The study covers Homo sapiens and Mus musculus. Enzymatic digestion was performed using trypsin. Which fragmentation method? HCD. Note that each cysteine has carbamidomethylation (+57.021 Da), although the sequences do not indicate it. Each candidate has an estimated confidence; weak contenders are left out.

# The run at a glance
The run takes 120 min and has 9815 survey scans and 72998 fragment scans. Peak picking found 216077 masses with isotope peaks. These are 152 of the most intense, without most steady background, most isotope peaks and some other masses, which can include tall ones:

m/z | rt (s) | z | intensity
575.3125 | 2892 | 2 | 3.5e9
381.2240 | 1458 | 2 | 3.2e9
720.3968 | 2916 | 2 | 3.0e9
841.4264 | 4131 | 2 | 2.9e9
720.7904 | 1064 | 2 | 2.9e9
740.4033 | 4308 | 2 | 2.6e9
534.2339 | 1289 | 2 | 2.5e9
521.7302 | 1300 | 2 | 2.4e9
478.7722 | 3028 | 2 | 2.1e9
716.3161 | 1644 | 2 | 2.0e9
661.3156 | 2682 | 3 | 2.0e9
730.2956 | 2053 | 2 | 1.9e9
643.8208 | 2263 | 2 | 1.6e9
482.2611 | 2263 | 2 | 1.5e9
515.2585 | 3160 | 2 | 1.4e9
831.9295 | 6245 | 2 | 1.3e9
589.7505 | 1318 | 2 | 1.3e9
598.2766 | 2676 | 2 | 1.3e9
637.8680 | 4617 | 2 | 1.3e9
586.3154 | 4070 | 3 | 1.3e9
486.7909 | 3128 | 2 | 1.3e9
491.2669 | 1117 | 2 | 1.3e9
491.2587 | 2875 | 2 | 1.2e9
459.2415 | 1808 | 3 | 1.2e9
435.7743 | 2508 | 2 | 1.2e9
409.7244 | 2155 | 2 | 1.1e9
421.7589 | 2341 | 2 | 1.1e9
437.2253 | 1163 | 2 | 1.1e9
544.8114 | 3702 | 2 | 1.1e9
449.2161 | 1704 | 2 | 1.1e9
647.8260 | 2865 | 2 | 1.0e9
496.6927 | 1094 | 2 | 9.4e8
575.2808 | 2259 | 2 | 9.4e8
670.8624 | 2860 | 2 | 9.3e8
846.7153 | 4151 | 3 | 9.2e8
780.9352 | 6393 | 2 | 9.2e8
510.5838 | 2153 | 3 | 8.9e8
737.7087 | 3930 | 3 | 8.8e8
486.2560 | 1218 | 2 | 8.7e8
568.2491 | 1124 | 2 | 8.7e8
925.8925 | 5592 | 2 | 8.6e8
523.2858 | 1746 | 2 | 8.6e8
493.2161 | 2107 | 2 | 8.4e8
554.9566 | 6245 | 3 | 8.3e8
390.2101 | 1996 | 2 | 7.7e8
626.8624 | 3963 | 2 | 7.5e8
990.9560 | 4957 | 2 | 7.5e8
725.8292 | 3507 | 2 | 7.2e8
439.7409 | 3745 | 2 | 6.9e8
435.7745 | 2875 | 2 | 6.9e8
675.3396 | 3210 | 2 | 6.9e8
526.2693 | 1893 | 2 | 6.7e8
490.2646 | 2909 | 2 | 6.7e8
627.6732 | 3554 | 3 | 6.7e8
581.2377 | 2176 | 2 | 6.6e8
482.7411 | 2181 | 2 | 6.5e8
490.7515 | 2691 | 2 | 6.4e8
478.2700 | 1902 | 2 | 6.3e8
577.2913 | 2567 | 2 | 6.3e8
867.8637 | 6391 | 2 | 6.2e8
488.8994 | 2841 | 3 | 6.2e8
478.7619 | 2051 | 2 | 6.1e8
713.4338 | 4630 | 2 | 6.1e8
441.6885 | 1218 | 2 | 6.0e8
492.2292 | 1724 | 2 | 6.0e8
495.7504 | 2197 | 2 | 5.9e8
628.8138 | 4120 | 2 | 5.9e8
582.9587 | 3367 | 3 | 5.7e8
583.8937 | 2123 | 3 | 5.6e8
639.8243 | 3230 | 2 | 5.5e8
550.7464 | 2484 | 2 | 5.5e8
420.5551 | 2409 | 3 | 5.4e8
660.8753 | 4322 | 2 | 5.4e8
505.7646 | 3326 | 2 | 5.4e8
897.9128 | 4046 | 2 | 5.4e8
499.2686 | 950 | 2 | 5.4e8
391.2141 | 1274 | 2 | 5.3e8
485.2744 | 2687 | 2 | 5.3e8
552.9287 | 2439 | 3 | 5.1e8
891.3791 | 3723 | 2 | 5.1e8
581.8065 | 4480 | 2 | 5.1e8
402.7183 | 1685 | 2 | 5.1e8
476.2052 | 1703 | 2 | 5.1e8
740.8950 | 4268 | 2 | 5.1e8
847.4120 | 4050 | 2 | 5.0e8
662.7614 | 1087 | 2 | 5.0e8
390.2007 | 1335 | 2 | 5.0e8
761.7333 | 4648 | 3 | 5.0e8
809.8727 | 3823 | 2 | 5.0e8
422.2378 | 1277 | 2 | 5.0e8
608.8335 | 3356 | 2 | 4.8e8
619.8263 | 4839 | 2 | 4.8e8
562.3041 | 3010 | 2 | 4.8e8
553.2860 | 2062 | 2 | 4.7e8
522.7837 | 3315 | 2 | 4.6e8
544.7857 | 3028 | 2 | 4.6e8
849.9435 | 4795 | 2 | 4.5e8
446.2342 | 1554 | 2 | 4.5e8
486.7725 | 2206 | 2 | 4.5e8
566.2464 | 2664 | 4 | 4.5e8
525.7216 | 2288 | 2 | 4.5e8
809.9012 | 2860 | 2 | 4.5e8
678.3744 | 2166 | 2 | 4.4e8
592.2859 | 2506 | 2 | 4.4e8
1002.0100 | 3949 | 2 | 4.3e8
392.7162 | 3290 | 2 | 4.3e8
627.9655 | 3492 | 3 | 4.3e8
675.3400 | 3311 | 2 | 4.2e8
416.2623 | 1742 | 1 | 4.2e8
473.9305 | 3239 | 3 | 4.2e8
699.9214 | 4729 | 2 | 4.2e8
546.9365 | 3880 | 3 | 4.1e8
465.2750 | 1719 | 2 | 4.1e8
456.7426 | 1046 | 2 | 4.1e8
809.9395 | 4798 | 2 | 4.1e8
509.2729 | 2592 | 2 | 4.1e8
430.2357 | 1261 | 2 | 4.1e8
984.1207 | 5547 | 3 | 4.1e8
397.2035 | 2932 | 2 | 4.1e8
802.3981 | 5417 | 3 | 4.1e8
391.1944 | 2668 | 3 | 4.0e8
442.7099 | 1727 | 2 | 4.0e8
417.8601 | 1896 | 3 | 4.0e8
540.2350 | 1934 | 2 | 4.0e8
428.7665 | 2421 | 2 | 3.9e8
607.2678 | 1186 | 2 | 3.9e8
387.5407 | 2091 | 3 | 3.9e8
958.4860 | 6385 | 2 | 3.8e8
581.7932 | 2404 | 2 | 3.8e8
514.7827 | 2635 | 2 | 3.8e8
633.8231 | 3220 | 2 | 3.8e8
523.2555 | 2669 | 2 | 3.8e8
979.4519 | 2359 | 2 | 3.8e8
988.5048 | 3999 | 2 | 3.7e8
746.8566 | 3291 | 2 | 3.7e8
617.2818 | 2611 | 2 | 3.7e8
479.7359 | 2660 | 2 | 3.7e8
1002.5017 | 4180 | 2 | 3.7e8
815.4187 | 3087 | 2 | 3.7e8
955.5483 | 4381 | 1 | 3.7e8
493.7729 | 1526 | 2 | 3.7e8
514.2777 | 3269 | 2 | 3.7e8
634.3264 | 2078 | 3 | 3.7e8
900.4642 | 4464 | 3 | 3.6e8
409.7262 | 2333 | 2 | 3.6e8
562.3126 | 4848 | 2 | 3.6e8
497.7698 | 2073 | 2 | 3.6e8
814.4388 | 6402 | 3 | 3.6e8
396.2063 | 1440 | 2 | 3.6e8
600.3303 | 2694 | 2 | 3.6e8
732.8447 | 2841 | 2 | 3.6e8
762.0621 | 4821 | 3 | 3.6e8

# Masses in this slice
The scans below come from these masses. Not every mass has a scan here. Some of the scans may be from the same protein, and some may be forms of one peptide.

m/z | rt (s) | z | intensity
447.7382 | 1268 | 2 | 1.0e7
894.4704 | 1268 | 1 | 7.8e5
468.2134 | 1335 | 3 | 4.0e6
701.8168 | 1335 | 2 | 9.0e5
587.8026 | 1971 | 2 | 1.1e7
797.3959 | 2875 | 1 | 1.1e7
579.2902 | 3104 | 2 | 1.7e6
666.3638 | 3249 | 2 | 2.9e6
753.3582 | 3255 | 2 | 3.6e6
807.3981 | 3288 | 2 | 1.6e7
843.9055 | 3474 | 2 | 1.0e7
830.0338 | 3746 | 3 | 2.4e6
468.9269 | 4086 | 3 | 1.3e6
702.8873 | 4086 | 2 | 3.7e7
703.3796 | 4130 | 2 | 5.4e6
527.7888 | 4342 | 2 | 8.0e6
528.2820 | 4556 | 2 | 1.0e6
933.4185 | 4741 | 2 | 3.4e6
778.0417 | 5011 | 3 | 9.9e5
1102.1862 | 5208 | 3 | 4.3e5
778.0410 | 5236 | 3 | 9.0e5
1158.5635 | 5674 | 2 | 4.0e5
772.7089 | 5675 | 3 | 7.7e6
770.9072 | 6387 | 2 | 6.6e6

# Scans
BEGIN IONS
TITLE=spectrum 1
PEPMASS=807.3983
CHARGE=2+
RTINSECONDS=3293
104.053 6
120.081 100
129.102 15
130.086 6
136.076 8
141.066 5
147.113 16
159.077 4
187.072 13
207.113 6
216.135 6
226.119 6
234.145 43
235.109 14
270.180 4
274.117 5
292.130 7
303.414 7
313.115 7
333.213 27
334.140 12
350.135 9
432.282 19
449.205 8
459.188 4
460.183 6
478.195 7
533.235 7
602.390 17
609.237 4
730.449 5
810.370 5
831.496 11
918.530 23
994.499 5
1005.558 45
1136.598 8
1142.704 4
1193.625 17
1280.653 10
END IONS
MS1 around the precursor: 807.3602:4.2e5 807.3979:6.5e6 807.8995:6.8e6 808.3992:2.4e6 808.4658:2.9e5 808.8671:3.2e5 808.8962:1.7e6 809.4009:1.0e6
Peak annotations:
y1 147.113
y2 234.145
y3 333.213
y4 432.282
y6 602.390
y7 730.449
y8 831.496
y9 918.530
y10 1005.558
y11 1136.598
y12 1193.625
y13 1280.653
b2 187.072
b3 334.140
b5 478.195
b6 609.237
y1-H2O 129.102
y1-NH3 130.086
y2-H2O 216.135
b5-H2O 460.183
a2 159.077
FS-CO internal 207.113
FS internal 235.109
GLV internal 270.180
FSG-H2O internal 274.117
FSG internal 292.130
DFS internal 350.135
imm(M) 104.053
imm(F) 120.081
Putative peptide: ADFSGMSSTQGLVVSK
ID confidence: 99%
Protein: Squamous cell carcinoma antigen 2 (Scca2, Q9Z2G2, Mus musculus)

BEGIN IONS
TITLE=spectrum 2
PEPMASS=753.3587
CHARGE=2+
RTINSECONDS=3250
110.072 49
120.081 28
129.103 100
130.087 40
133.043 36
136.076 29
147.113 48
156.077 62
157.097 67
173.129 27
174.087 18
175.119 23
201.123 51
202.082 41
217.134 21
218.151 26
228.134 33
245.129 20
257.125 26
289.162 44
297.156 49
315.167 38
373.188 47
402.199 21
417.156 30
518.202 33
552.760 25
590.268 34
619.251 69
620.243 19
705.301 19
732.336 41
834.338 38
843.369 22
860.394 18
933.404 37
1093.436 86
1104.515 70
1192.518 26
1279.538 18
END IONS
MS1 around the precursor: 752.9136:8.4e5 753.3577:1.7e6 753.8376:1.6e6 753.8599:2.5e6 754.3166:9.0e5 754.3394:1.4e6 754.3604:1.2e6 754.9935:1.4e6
Peak annotations:
y1 156.077
y2 257.125
y3 417.156
y4 518.202
y5 619.251
y6 732.336
y7 860.394
y9 1104.515
y9^2 552.760
b2 201.123
b3 315.167
b4 402.199
y7-NH3 843.369
b3-H2O 297.156
a2 173.129
SN-CO internal 174.087
SN internal 202.082
PF-CO internal 217.134
PF internal 245.129
PFQ internal 373.188
imm(H) 110.072
imm(F) 120.081
imm(C(cam)) 133.043
Putative peptide: ISNSPFQITTCTH
ID confidence: 99%
Protein: Angiogenin-4 (Ang4, Q3TMQ6, Mus musculus)

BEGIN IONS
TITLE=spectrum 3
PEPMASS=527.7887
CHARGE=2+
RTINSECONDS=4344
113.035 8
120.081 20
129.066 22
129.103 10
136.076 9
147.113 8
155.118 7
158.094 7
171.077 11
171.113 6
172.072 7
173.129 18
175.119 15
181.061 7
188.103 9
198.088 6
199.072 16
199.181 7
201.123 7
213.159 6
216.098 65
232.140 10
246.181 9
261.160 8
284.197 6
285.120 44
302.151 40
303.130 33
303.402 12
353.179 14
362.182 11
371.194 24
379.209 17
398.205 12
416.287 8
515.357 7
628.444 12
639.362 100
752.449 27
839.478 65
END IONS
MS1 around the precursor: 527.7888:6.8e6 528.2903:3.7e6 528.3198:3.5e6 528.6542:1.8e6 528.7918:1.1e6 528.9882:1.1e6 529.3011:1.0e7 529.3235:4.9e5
Peak annotations:
y1 175.119
y2 232.140
y3 379.209
y5 639.362
y6 752.449
y7 839.478
b2 216.098
b3 303.130
y1-NH3 158.094
y3-NH3 362.182
b2-H2O 198.088
b2-NH3 199.072
b3-H2O 285.120
b4-H2O 398.205
a2 188.103
SI-CO internal 173.129
SI internal 201.123
LF internal 261.160
imm(F) 120.081
Putative peptide: TNSILFFGR
ID confidence: 99%
Protein: a variant or close relative of Squamous cell carcinoma antigen 2 (Scca2, Q9Z2G2, Mus musculus)

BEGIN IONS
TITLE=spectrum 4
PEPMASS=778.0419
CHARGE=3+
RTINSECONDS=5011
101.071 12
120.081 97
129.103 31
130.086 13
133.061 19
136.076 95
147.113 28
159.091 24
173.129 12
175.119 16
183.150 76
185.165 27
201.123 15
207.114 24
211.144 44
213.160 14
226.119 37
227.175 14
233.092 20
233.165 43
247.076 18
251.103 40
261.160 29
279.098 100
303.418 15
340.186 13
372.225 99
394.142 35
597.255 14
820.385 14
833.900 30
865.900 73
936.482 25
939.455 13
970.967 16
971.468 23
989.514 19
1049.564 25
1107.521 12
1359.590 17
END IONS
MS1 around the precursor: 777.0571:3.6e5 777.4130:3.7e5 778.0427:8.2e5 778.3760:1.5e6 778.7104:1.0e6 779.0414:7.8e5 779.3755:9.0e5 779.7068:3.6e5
Peak annotations:
y1 147.113
y3 372.225
y7 820.385
y10 1107.521
y15^2 865.900
y17^2 970.967
b2 279.098
y1-H2O 129.103
y1-NH3 130.086
y15-CH4SO^2 833.900
a2 251.103
LP-CO internal 183.150
LP internal 211.144
PQ internal 226.119
PLE internal 340.186
imm(Q) 101.071
imm(F) 120.081
imm(Y) 136.076
y17^2 isotope 971.468
Putative peptide: YDLPIPLEHM(ox)GMVDAFDPQK
ID confidence: 85%
Protein: Squamous cell carcinoma antigen 2 (Scca2, Q9Z2G2, Mus musculus)

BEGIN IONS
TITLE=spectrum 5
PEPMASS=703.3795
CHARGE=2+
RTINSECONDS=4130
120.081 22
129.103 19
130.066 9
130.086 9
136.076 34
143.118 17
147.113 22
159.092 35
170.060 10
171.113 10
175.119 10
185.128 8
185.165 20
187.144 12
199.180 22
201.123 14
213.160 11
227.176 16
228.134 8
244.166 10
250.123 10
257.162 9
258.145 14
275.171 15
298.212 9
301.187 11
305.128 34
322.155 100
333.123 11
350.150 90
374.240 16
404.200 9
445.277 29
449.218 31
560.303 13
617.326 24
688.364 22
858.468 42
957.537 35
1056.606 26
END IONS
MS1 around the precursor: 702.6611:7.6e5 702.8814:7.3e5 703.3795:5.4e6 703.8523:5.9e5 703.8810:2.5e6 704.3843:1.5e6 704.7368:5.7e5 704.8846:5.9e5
Peak annotations:
y1 147.113
y2 275.171
y3 374.240
y4 445.277
y5 560.303
y6 617.326
y7 688.364
y9 858.468
y10 957.537
y11 1056.606
b2 350.150
b3 449.218
y1-H2O 129.103
y1-NH3 130.086
y2-H2O 257.162
y2-NH3 258.145
a2 322.155
GL-CO internal 143.118
GL internal 171.113
LA internal 185.128
VQ internal 228.134
imm(Y) 136.076
imm(W) 159.092
Putative peptide: WYVVGLAGN(deam)AVQK
ID confidence: 99%
Protein: Neutrophil gelatinase-associated lipocalin (Lcn2, P11672, Mus musculus)

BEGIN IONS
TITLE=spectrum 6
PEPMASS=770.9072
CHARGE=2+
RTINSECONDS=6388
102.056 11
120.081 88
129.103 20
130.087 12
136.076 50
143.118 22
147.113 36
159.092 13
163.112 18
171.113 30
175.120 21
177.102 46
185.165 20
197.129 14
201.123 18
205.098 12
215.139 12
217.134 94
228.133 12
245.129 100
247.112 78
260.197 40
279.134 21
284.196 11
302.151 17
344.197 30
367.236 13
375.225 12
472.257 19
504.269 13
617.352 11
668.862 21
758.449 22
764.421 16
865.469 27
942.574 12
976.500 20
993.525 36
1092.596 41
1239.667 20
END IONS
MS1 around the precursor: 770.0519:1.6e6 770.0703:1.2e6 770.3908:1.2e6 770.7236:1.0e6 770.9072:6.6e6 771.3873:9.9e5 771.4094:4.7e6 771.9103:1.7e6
Peak annotations:
y1 147.113
y2 260.197
y3 375.225
y4 504.269
y5 617.352
y6 764.421
y7 865.469
y8 993.525
y9 1092.596
y10 1239.667
y11^2 668.862
b2 205.098
b3 302.151
y1-H2O 129.103
y1-NH3 130.087
y8-NH3 976.500
a2 177.102
FP-CO internal 217.134
VQ internal 228.133
FP internal 245.129
PFV internal 344.197
PFVQ internal 472.257
imm(E) 102.056
imm(F) 120.081
Putative peptide: GFPFVQTFLEDIK
ID confidence: 99%
Protein: Squamous cell carcinoma antigen 2 (Scca2, Q9Z2G2, Mus musculus)

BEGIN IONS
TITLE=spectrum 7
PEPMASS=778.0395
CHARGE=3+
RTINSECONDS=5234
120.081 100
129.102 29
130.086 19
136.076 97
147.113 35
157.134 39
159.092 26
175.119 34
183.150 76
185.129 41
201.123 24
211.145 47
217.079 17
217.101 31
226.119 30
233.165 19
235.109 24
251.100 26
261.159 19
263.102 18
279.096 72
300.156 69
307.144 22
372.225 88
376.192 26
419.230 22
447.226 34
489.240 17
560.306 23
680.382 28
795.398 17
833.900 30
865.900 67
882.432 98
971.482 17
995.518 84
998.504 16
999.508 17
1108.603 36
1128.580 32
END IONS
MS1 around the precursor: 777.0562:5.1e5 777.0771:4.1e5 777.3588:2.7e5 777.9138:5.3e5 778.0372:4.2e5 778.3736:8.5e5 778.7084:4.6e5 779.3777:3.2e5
The same precursor as scan 4, but 4 min later. A modification may sit on another residue here, which would move the fragments between the two sites. Shared peaks include that scan's b2, y1, y3 and y15^2.
Peak annotations:
y1 147.113
y3 372.225
y15^2 865.900
b2 279.096
b4 489.240
y1-H2O 129.102
y1-NH3 130.086
y15-CH4SO^2 833.900
a2 251.100
imm(F) 120.081
imm(Y) 136.076
Putative peptide: YDLPIPLEHMGM(ox)VDAFDPQK
ID confidence: 60%
Next best: YDLPIPLEHM(ox)GMVDAFDPQK, 30%
The fragments leave the site open.
Protein: Squamous cell carcinoma antigen 2 (Scca2, Q9Z2G2, Mus musculus)

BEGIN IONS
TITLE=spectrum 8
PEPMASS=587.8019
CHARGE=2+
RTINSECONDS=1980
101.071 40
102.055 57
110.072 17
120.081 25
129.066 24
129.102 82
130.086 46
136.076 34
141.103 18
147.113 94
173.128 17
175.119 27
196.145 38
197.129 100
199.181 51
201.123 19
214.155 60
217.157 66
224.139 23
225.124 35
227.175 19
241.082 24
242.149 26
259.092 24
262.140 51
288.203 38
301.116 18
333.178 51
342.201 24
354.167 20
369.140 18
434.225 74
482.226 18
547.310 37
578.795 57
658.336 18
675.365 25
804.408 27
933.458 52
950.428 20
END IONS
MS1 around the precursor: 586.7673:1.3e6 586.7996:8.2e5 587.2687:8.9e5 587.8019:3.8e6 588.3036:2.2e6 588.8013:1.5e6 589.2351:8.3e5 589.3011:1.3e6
Peak annotations:
y1 147.113
y2 262.140
y3 333.178
y4 434.225
y5 547.310
y6 675.365
y7 804.408
y8 933.458
b2 242.149
y1-H2O 129.102
y1-NH3 130.086
y6-NH3 658.336
b2-H2O 224.139
b2-NH3 225.124
b3-NH3 354.167
b4-H2O 482.226
a1 101.071
a2 214.155
prec-H2O^2 578.795
EE-H2O internal 241.082
EE internal 259.092
imm(E) 102.055
Putative peptide: QLEEQLTADK
ID confidence: 99%
Protein: Squamous cell carcinoma antigen 2 (Scca2, Q9Z2G2, Mus musculus)

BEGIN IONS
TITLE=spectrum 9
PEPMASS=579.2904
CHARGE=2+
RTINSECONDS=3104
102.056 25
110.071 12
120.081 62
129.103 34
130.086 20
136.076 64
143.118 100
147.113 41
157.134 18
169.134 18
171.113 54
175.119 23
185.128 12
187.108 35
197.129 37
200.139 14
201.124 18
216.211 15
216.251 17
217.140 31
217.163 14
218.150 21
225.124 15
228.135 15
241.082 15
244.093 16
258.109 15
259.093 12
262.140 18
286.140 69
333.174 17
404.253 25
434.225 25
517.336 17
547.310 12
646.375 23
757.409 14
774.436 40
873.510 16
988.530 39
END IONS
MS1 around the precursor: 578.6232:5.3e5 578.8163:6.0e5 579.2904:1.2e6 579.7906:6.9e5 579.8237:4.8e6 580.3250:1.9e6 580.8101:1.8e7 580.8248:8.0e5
Against scan 8, this peptide measures about 17.02 Da lighter. Recurring here: that scan's y1, y2, y3, y4 and y5. Moved by the same mass: that scan's b2 to 225.124.
Peak annotations:
y1 147.113
y2 262.140
y3 333.174
y4 434.225
y5 547.310
b2 225.124
y1-H2O 129.103
y1-NH3 130.086
a2 197.129
imm(E) 102.056
Putative peptide: (pyro)-QLEEQLTADK
ID confidence: 99%
Protein: Squamous cell carcinoma antigen 2 (Scca2, Q9Z2G2, Mus musculus)
Apparently also in the isolation window: GLDVQEISVAK, charge 2, m/z 579.82; its peaks: b2 171.113, y2 218.150, b3 286.140, y4 404.253, y5 517.336, y6 646.375, y7 774.436, y8 873.510, y9 988.530

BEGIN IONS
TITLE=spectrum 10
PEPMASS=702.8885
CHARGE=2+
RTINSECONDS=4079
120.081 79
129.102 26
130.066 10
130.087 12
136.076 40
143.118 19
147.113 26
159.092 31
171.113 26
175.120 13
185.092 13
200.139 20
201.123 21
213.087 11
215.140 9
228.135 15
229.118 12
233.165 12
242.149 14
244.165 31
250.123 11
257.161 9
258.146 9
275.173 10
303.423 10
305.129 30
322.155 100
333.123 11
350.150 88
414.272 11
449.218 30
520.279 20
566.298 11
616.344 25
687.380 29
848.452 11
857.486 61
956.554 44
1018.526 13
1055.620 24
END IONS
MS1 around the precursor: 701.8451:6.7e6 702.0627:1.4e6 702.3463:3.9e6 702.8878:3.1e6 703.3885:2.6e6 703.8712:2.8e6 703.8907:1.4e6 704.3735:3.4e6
Compared with scan 5, this peptide measures about 0.98 Da lighter. Recurring here: scan 5's b2, b3, y1 and y2. Moved by the same mass: that scan's y6 to 616.344, y7 to 687.380, y9 to 857.486, y10 to 956.554, y11 to 1055.620.
Peak annotations:
y1 147.113
y2 275.173
y6 616.344
y7 687.380
y9 857.486
y10 956.554
y11 1055.620
b2 350.150
b3 449.218
y1-H2O 129.102
y1-NH3 130.087
y2-H2O 257.161
y2-NH3 258.146
a2 322.155
GL-CO internal 143.118
GL internal 171.113
VQ-CO internal 200.139
VQ internal 228.135
GLA internal 242.149
imm(Y) 136.076
imm(W) 159.092
Putative peptide: WYVVGLAGNAVQK
ID confidence: 99%
Protein: Neutrophil gelatinase-associated lipocalin (Lcn2, P11672, Mus musculus)

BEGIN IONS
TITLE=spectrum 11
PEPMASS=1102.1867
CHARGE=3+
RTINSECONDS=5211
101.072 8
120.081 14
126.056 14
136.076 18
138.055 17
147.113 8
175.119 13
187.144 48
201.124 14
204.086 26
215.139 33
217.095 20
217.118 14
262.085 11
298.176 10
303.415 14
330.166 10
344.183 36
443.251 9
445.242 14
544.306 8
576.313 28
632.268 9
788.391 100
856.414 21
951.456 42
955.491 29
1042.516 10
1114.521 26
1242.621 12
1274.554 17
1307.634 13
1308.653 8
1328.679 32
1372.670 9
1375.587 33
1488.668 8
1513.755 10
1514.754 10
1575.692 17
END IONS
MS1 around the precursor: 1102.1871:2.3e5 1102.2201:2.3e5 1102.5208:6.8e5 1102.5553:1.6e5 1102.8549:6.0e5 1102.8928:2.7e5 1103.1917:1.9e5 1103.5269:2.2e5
Peak annotations:
y1 175.119
y5 576.313
y7 788.391
y8 951.456
y9 1114.521
y10 1274.554
y11 1375.587
y12 1488.668
y13 1575.692
b3 298.176
b4 445.242
b8 856.414
b9 955.491
b10 1042.516
b12 1242.621
IT-CO internal 187.144
SI internal 201.124
IT internal 215.139
TC internal 262.085
SIE internal 330.166
imm(Q) 101.072
imm(F) 120.081
imm(Y) 136.076
Putative peptide: SPIFGPQEVSSIEGDSVSITCYYPDTSVNR
ID confidence: 99%
Protein: Polymeric immunoglobulin receptor (Pigr, O70570, Mus musculus)

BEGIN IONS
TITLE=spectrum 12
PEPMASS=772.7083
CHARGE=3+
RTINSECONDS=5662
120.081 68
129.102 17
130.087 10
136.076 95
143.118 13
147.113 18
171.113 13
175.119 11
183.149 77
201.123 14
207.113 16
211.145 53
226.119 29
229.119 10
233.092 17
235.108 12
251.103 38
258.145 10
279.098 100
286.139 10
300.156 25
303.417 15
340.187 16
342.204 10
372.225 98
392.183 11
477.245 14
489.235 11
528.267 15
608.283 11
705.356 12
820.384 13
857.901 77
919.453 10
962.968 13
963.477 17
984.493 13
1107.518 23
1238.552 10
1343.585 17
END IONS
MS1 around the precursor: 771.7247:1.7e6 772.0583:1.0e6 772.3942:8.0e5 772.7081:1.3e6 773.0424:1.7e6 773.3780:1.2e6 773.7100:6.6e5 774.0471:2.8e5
Against scan 4, this peptide measures about 16.00 Da lighter. The peaks in common include scan 4's b2, y1, y3, y7 and y10. Shifted by that mass, divided by the ion's charge: that scan's y15^2 to 857.901, y17^2 to 962.968.
Peak annotations:
y1 147.113
y3 372.225
y6 705.356
y7 820.384
y8 919.453
y10 1107.518
y11 1238.552
y15^2 857.901
y17^2 962.968
b2 279.098
b3 392.183
b4 489.235
y1-H2O 129.102
y1-NH3 130.087
y2-NH3 258.145
a2 251.103
LP-CO internal 183.149
DL-CO internal 201.123
LP internal 211.145
PQ internal 226.119
DL internal 229.119
VDA internal 286.139
PLE internal 340.187
PLEH internal 477.245
PLEHM internal 608.283
imm(F) 120.081
imm(Y) 136.076
y17^2 isotope 963.477
Putative peptide: YDLPIPLEHMGMVDAFDPQK
ID confidence: 99%
Protein: Squamous cell carcinoma antigen 2 (Scca2, Q9Z2G2, Mus musculus)

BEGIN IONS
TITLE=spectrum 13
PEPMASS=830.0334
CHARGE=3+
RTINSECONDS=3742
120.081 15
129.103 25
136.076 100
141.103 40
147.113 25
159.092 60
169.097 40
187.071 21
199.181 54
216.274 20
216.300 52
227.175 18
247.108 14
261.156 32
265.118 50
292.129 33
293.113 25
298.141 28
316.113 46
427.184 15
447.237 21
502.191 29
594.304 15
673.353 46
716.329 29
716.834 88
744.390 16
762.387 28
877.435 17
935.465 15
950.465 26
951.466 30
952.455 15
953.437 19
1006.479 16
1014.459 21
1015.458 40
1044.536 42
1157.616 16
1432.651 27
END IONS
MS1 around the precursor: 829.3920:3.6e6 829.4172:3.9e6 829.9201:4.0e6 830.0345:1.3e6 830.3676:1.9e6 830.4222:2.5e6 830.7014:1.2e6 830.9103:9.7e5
Peak annotations:
y1 147.113
b2 293.113
y1-H2O 129.103
a2 265.118
imm(F) 120.081
imm(Y) 136.076
Putative peptide: EYYQANVESLDFEHAAEESEK
ID confidence: 60%
Protein: Squamous cell carcinoma antigen 2 (Scca2, Q9Z2G2, Mus musculus), if the peptide is right

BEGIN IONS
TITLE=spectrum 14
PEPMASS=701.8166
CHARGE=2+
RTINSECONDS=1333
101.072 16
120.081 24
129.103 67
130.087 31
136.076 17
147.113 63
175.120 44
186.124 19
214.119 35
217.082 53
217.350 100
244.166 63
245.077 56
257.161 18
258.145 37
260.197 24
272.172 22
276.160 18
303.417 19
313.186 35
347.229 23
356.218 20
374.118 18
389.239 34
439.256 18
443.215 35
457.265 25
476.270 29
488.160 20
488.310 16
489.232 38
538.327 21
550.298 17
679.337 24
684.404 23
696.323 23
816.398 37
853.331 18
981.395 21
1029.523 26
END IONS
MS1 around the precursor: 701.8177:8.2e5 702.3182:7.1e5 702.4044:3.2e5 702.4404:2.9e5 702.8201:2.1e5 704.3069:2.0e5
Peak annotations:
y1 147.113
y4 550.298
y5 679.337
y6 816.398
y8 1029.523
b2 245.077
b3 374.118
b4 488.160
b7 853.331
b8 981.395
y1-H2O 129.103
y1-NH3 130.087
y2-H2O 257.161
y2-NH3 258.145
a2 217.082
imm(Q) 101.072
imm(F) 120.081
Putative peptide: DEENVHEQFQK
ID confidence: 99%
Protein: Squamous cell carcinoma antigen 2 (Scca2, Q9Z2G2, Mus musculus)

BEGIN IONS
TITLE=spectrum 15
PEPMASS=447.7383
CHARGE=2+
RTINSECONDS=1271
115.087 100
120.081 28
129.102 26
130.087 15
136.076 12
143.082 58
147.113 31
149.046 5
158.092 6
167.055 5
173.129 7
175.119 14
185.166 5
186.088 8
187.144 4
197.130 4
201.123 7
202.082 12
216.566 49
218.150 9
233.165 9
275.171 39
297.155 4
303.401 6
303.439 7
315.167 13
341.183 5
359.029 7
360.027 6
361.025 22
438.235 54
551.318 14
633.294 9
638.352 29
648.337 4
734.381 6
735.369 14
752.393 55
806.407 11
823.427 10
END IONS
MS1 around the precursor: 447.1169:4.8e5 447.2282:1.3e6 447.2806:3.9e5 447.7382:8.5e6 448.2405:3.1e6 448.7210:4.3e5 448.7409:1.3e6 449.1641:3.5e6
Peak annotations:
y1 147.113
y2 218.150
y3 275.171
y4 438.235
y5 551.318
y6 638.352
y7 752.393
y8 823.427
b2 143.082
y1-H2O 129.102
y1-NH3 130.087
y2-NH3 201.123
y7-H2O 734.381
y7-NH3 735.369
y8-NH3 806.407
a2 115.087
AN-CO internal 158.092
AN internal 186.088
NS internal 202.082
NSI-H2O internal 297.155
NSI internal 315.167
imm(Y) 136.076
Putative peptide: AANSIYGAK
ID confidence: 99%
Protein: Squamous cell carcinoma antigen 2 (Scca2, Q9Z2G2, Mus musculus)

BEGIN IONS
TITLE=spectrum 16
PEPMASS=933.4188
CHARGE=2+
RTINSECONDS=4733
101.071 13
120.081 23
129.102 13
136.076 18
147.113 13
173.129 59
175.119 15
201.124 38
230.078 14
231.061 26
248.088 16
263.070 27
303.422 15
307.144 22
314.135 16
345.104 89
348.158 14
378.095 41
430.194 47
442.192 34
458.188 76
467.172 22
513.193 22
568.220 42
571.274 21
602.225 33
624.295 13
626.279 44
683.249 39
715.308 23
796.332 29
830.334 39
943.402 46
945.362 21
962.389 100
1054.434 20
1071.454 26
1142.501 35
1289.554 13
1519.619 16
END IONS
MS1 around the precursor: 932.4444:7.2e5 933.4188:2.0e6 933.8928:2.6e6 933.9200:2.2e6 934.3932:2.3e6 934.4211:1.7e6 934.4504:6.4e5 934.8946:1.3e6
Peak annotations:
y2 248.088
y8 962.389
b2 231.061
b3 345.104
b4 458.188
b5 571.274
y2-H2O 230.078
y8-NH3 945.362
a4 430.194
PTD internal 314.135
PTDQ internal 442.192
PTDQC internal 602.225
PTDQCI internal 715.308
imm(Q) 101.071
imm(F) 120.081
Putative peptide: DDNIIFSVPTDQCIDN
ID confidence: 90%
Protein: Neutrophil gelatinase-associated lipocalin (Lcn2, P11672, Mus musculus)
Apparently also in the isolation window: TVM(ox)DDFAQFLDTCCK, charge 2, m/z 933.89; its peaks: y1 147.113, b2 201.124, y2 307.144, b3 348.158, y3 467.172, y4 568.220, y5 683.249, y6 796.332, y7 943.402, y8 1071.454, y9 1142.501, y12 1519.619

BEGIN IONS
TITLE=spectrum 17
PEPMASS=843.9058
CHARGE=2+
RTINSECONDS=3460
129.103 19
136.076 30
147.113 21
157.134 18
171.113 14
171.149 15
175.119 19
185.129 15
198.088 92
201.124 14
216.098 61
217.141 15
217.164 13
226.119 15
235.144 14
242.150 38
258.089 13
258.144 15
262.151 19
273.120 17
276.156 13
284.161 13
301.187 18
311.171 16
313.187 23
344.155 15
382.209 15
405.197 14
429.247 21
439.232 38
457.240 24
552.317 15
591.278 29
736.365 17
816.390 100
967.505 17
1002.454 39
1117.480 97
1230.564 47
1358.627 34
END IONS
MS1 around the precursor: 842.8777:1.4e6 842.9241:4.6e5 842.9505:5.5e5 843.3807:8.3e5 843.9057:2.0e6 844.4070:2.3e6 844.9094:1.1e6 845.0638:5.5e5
Peak annotations:
y1 147.113
y2 276.156
y10 1230.564
y11 1358.627
b2 258.144
b4 457.240
b7 816.390
y1-H2O 129.103
b3-H2O 311.171
b4-H2O 439.232
a3 301.187
a4 429.247
Putative peptide: KEAQDMLNHSEKEK
ID confidence: 30%

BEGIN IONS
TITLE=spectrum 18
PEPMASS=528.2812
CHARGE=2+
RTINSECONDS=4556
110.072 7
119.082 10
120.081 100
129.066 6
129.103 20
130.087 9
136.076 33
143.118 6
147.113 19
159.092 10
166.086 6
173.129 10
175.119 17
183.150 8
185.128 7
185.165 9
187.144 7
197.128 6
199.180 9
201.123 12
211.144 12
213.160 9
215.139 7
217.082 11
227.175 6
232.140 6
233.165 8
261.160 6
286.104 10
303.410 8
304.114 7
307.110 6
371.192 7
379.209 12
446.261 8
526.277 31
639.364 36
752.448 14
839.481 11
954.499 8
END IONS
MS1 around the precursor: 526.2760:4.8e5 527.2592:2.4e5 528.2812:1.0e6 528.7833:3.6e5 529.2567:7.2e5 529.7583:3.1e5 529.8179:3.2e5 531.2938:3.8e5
Peak annotations:
y1 175.119
y2 232.140
y3 379.209
y4 526.277
y5 639.364
y6 752.448
y7 839.481
y8 954.499
b2 217.082
b3 304.114
b3-H2O 286.104
SI-CO internal 173.129
IL-CO internal 199.180
SI internal 201.123
IL internal 227.175
LF-CO internal 233.165
LF internal 261.160
imm(F) 120.081
Putative peptide: TS(fo)SILFFGR
ID confidence: 55%
Next best: (fo)-TSSILFFGR, 35%
The fragments leave the site open.
Protein: Squamous cell carcinoma antigen 2 (Scca2, Q9Z2G2, Mus musculus)

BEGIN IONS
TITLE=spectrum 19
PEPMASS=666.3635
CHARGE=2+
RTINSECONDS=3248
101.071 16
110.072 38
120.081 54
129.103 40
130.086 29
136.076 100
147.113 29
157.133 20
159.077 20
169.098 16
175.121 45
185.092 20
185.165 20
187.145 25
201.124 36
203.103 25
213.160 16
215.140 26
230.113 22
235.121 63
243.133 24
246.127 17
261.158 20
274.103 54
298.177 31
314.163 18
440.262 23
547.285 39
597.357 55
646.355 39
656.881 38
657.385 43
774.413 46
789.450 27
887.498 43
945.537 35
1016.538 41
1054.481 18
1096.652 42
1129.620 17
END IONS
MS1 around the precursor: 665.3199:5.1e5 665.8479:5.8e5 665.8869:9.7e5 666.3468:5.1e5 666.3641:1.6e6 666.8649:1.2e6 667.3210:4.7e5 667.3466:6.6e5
Peak annotations:
y1 175.121
y5 547.285
y6 646.355
y7 774.413
y8 887.498
y9 1016.538
y10 1129.620
b2 203.103
b2-H2O 185.092
b3-H2O 298.177
imm(Q) 101.071
Putative peptide: TTIELQVAEATR
ID confidence: 99%
Protein: Polymeric immunoglobulin receptor (Pigr, O70570, Mus musculus)

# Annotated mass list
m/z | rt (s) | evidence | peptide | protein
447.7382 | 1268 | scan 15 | AANSIYGAK | Scca2
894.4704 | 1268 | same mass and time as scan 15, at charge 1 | AANSIYGAK | Scca2
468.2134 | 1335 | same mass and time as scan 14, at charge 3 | DEENVHEQFQK | Scca2
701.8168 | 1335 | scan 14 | DEENVHEQFQK | Scca2
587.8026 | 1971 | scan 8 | QLEEQLTADK | Scca2
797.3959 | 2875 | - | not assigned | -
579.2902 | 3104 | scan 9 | (pyro)-QLEEQLTADK | Scca2
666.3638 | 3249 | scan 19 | TTIELQVAEATR | Pigr
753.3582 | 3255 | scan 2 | ISNSPFQITTCTH | Ang4
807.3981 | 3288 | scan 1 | ADFSGMSSTQGLVVSK | Scca2
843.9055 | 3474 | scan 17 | KEAQDMLNHSEKEK (only a guess) | -
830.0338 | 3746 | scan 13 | EYYQANVESLDFEHAAEESEK (uncertain) | Scca2, if the peptide is right
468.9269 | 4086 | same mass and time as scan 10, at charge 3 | WYVVGLAGNAVQK | Lcn2
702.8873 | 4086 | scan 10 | WYVVGLAGNAVQK | Lcn2
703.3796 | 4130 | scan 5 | WYVVGLAGN(deam)AVQK | Lcn2
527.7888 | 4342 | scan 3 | TNSILFFGR | a variant or close relative of Scca2
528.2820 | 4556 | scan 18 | TS(fo)SILFFGR (site uncertain) | Scca2
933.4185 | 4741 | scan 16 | DDNIIFSVPTDQCIDN | Lcn2
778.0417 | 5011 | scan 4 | YDLPIPLEHM(ox)GMVDAFDPQK | Scca2
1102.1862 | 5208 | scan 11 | SPIFGPQEVSSIEGDSVSITCYYPDTSVNR | Pigr
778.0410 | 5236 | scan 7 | YDLPIPLEHMGM(ox)VDAFDPQK (site uncertain) | Scca2
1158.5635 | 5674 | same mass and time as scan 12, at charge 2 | YDLPIPLEHMGMVDAFDPQK | Scca2
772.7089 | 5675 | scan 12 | YDLPIPLEHMGMVDAFDPQK | Scca2
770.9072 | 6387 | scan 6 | GFPFVQTFLEDIK | Scca2

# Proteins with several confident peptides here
- Scans 1, 3, 4, 6, 7, 8, 9, 12, 14, 15 and 18: 8 peptides of Squamous cell carcinoma antigen 2 (Scca2, Q9Z2G2, Mus musculus) or of its close relatives. Scan 13 may belong here too.
- Scans 5, 10 and 16: 2 peptides of Neutrophil gelatinase-associated lipocalin (Lcn2, P11672, Mus musculus). These scans cover residues 51-63 and 185-200 of its 200 residues.
- Scans 11 and 19: 2 peptides of Polymeric immunoglobulin receptor (Pigr, O70570, Mus musculus). These scans cover residues 20-49 and 450-461 of its 771 residues.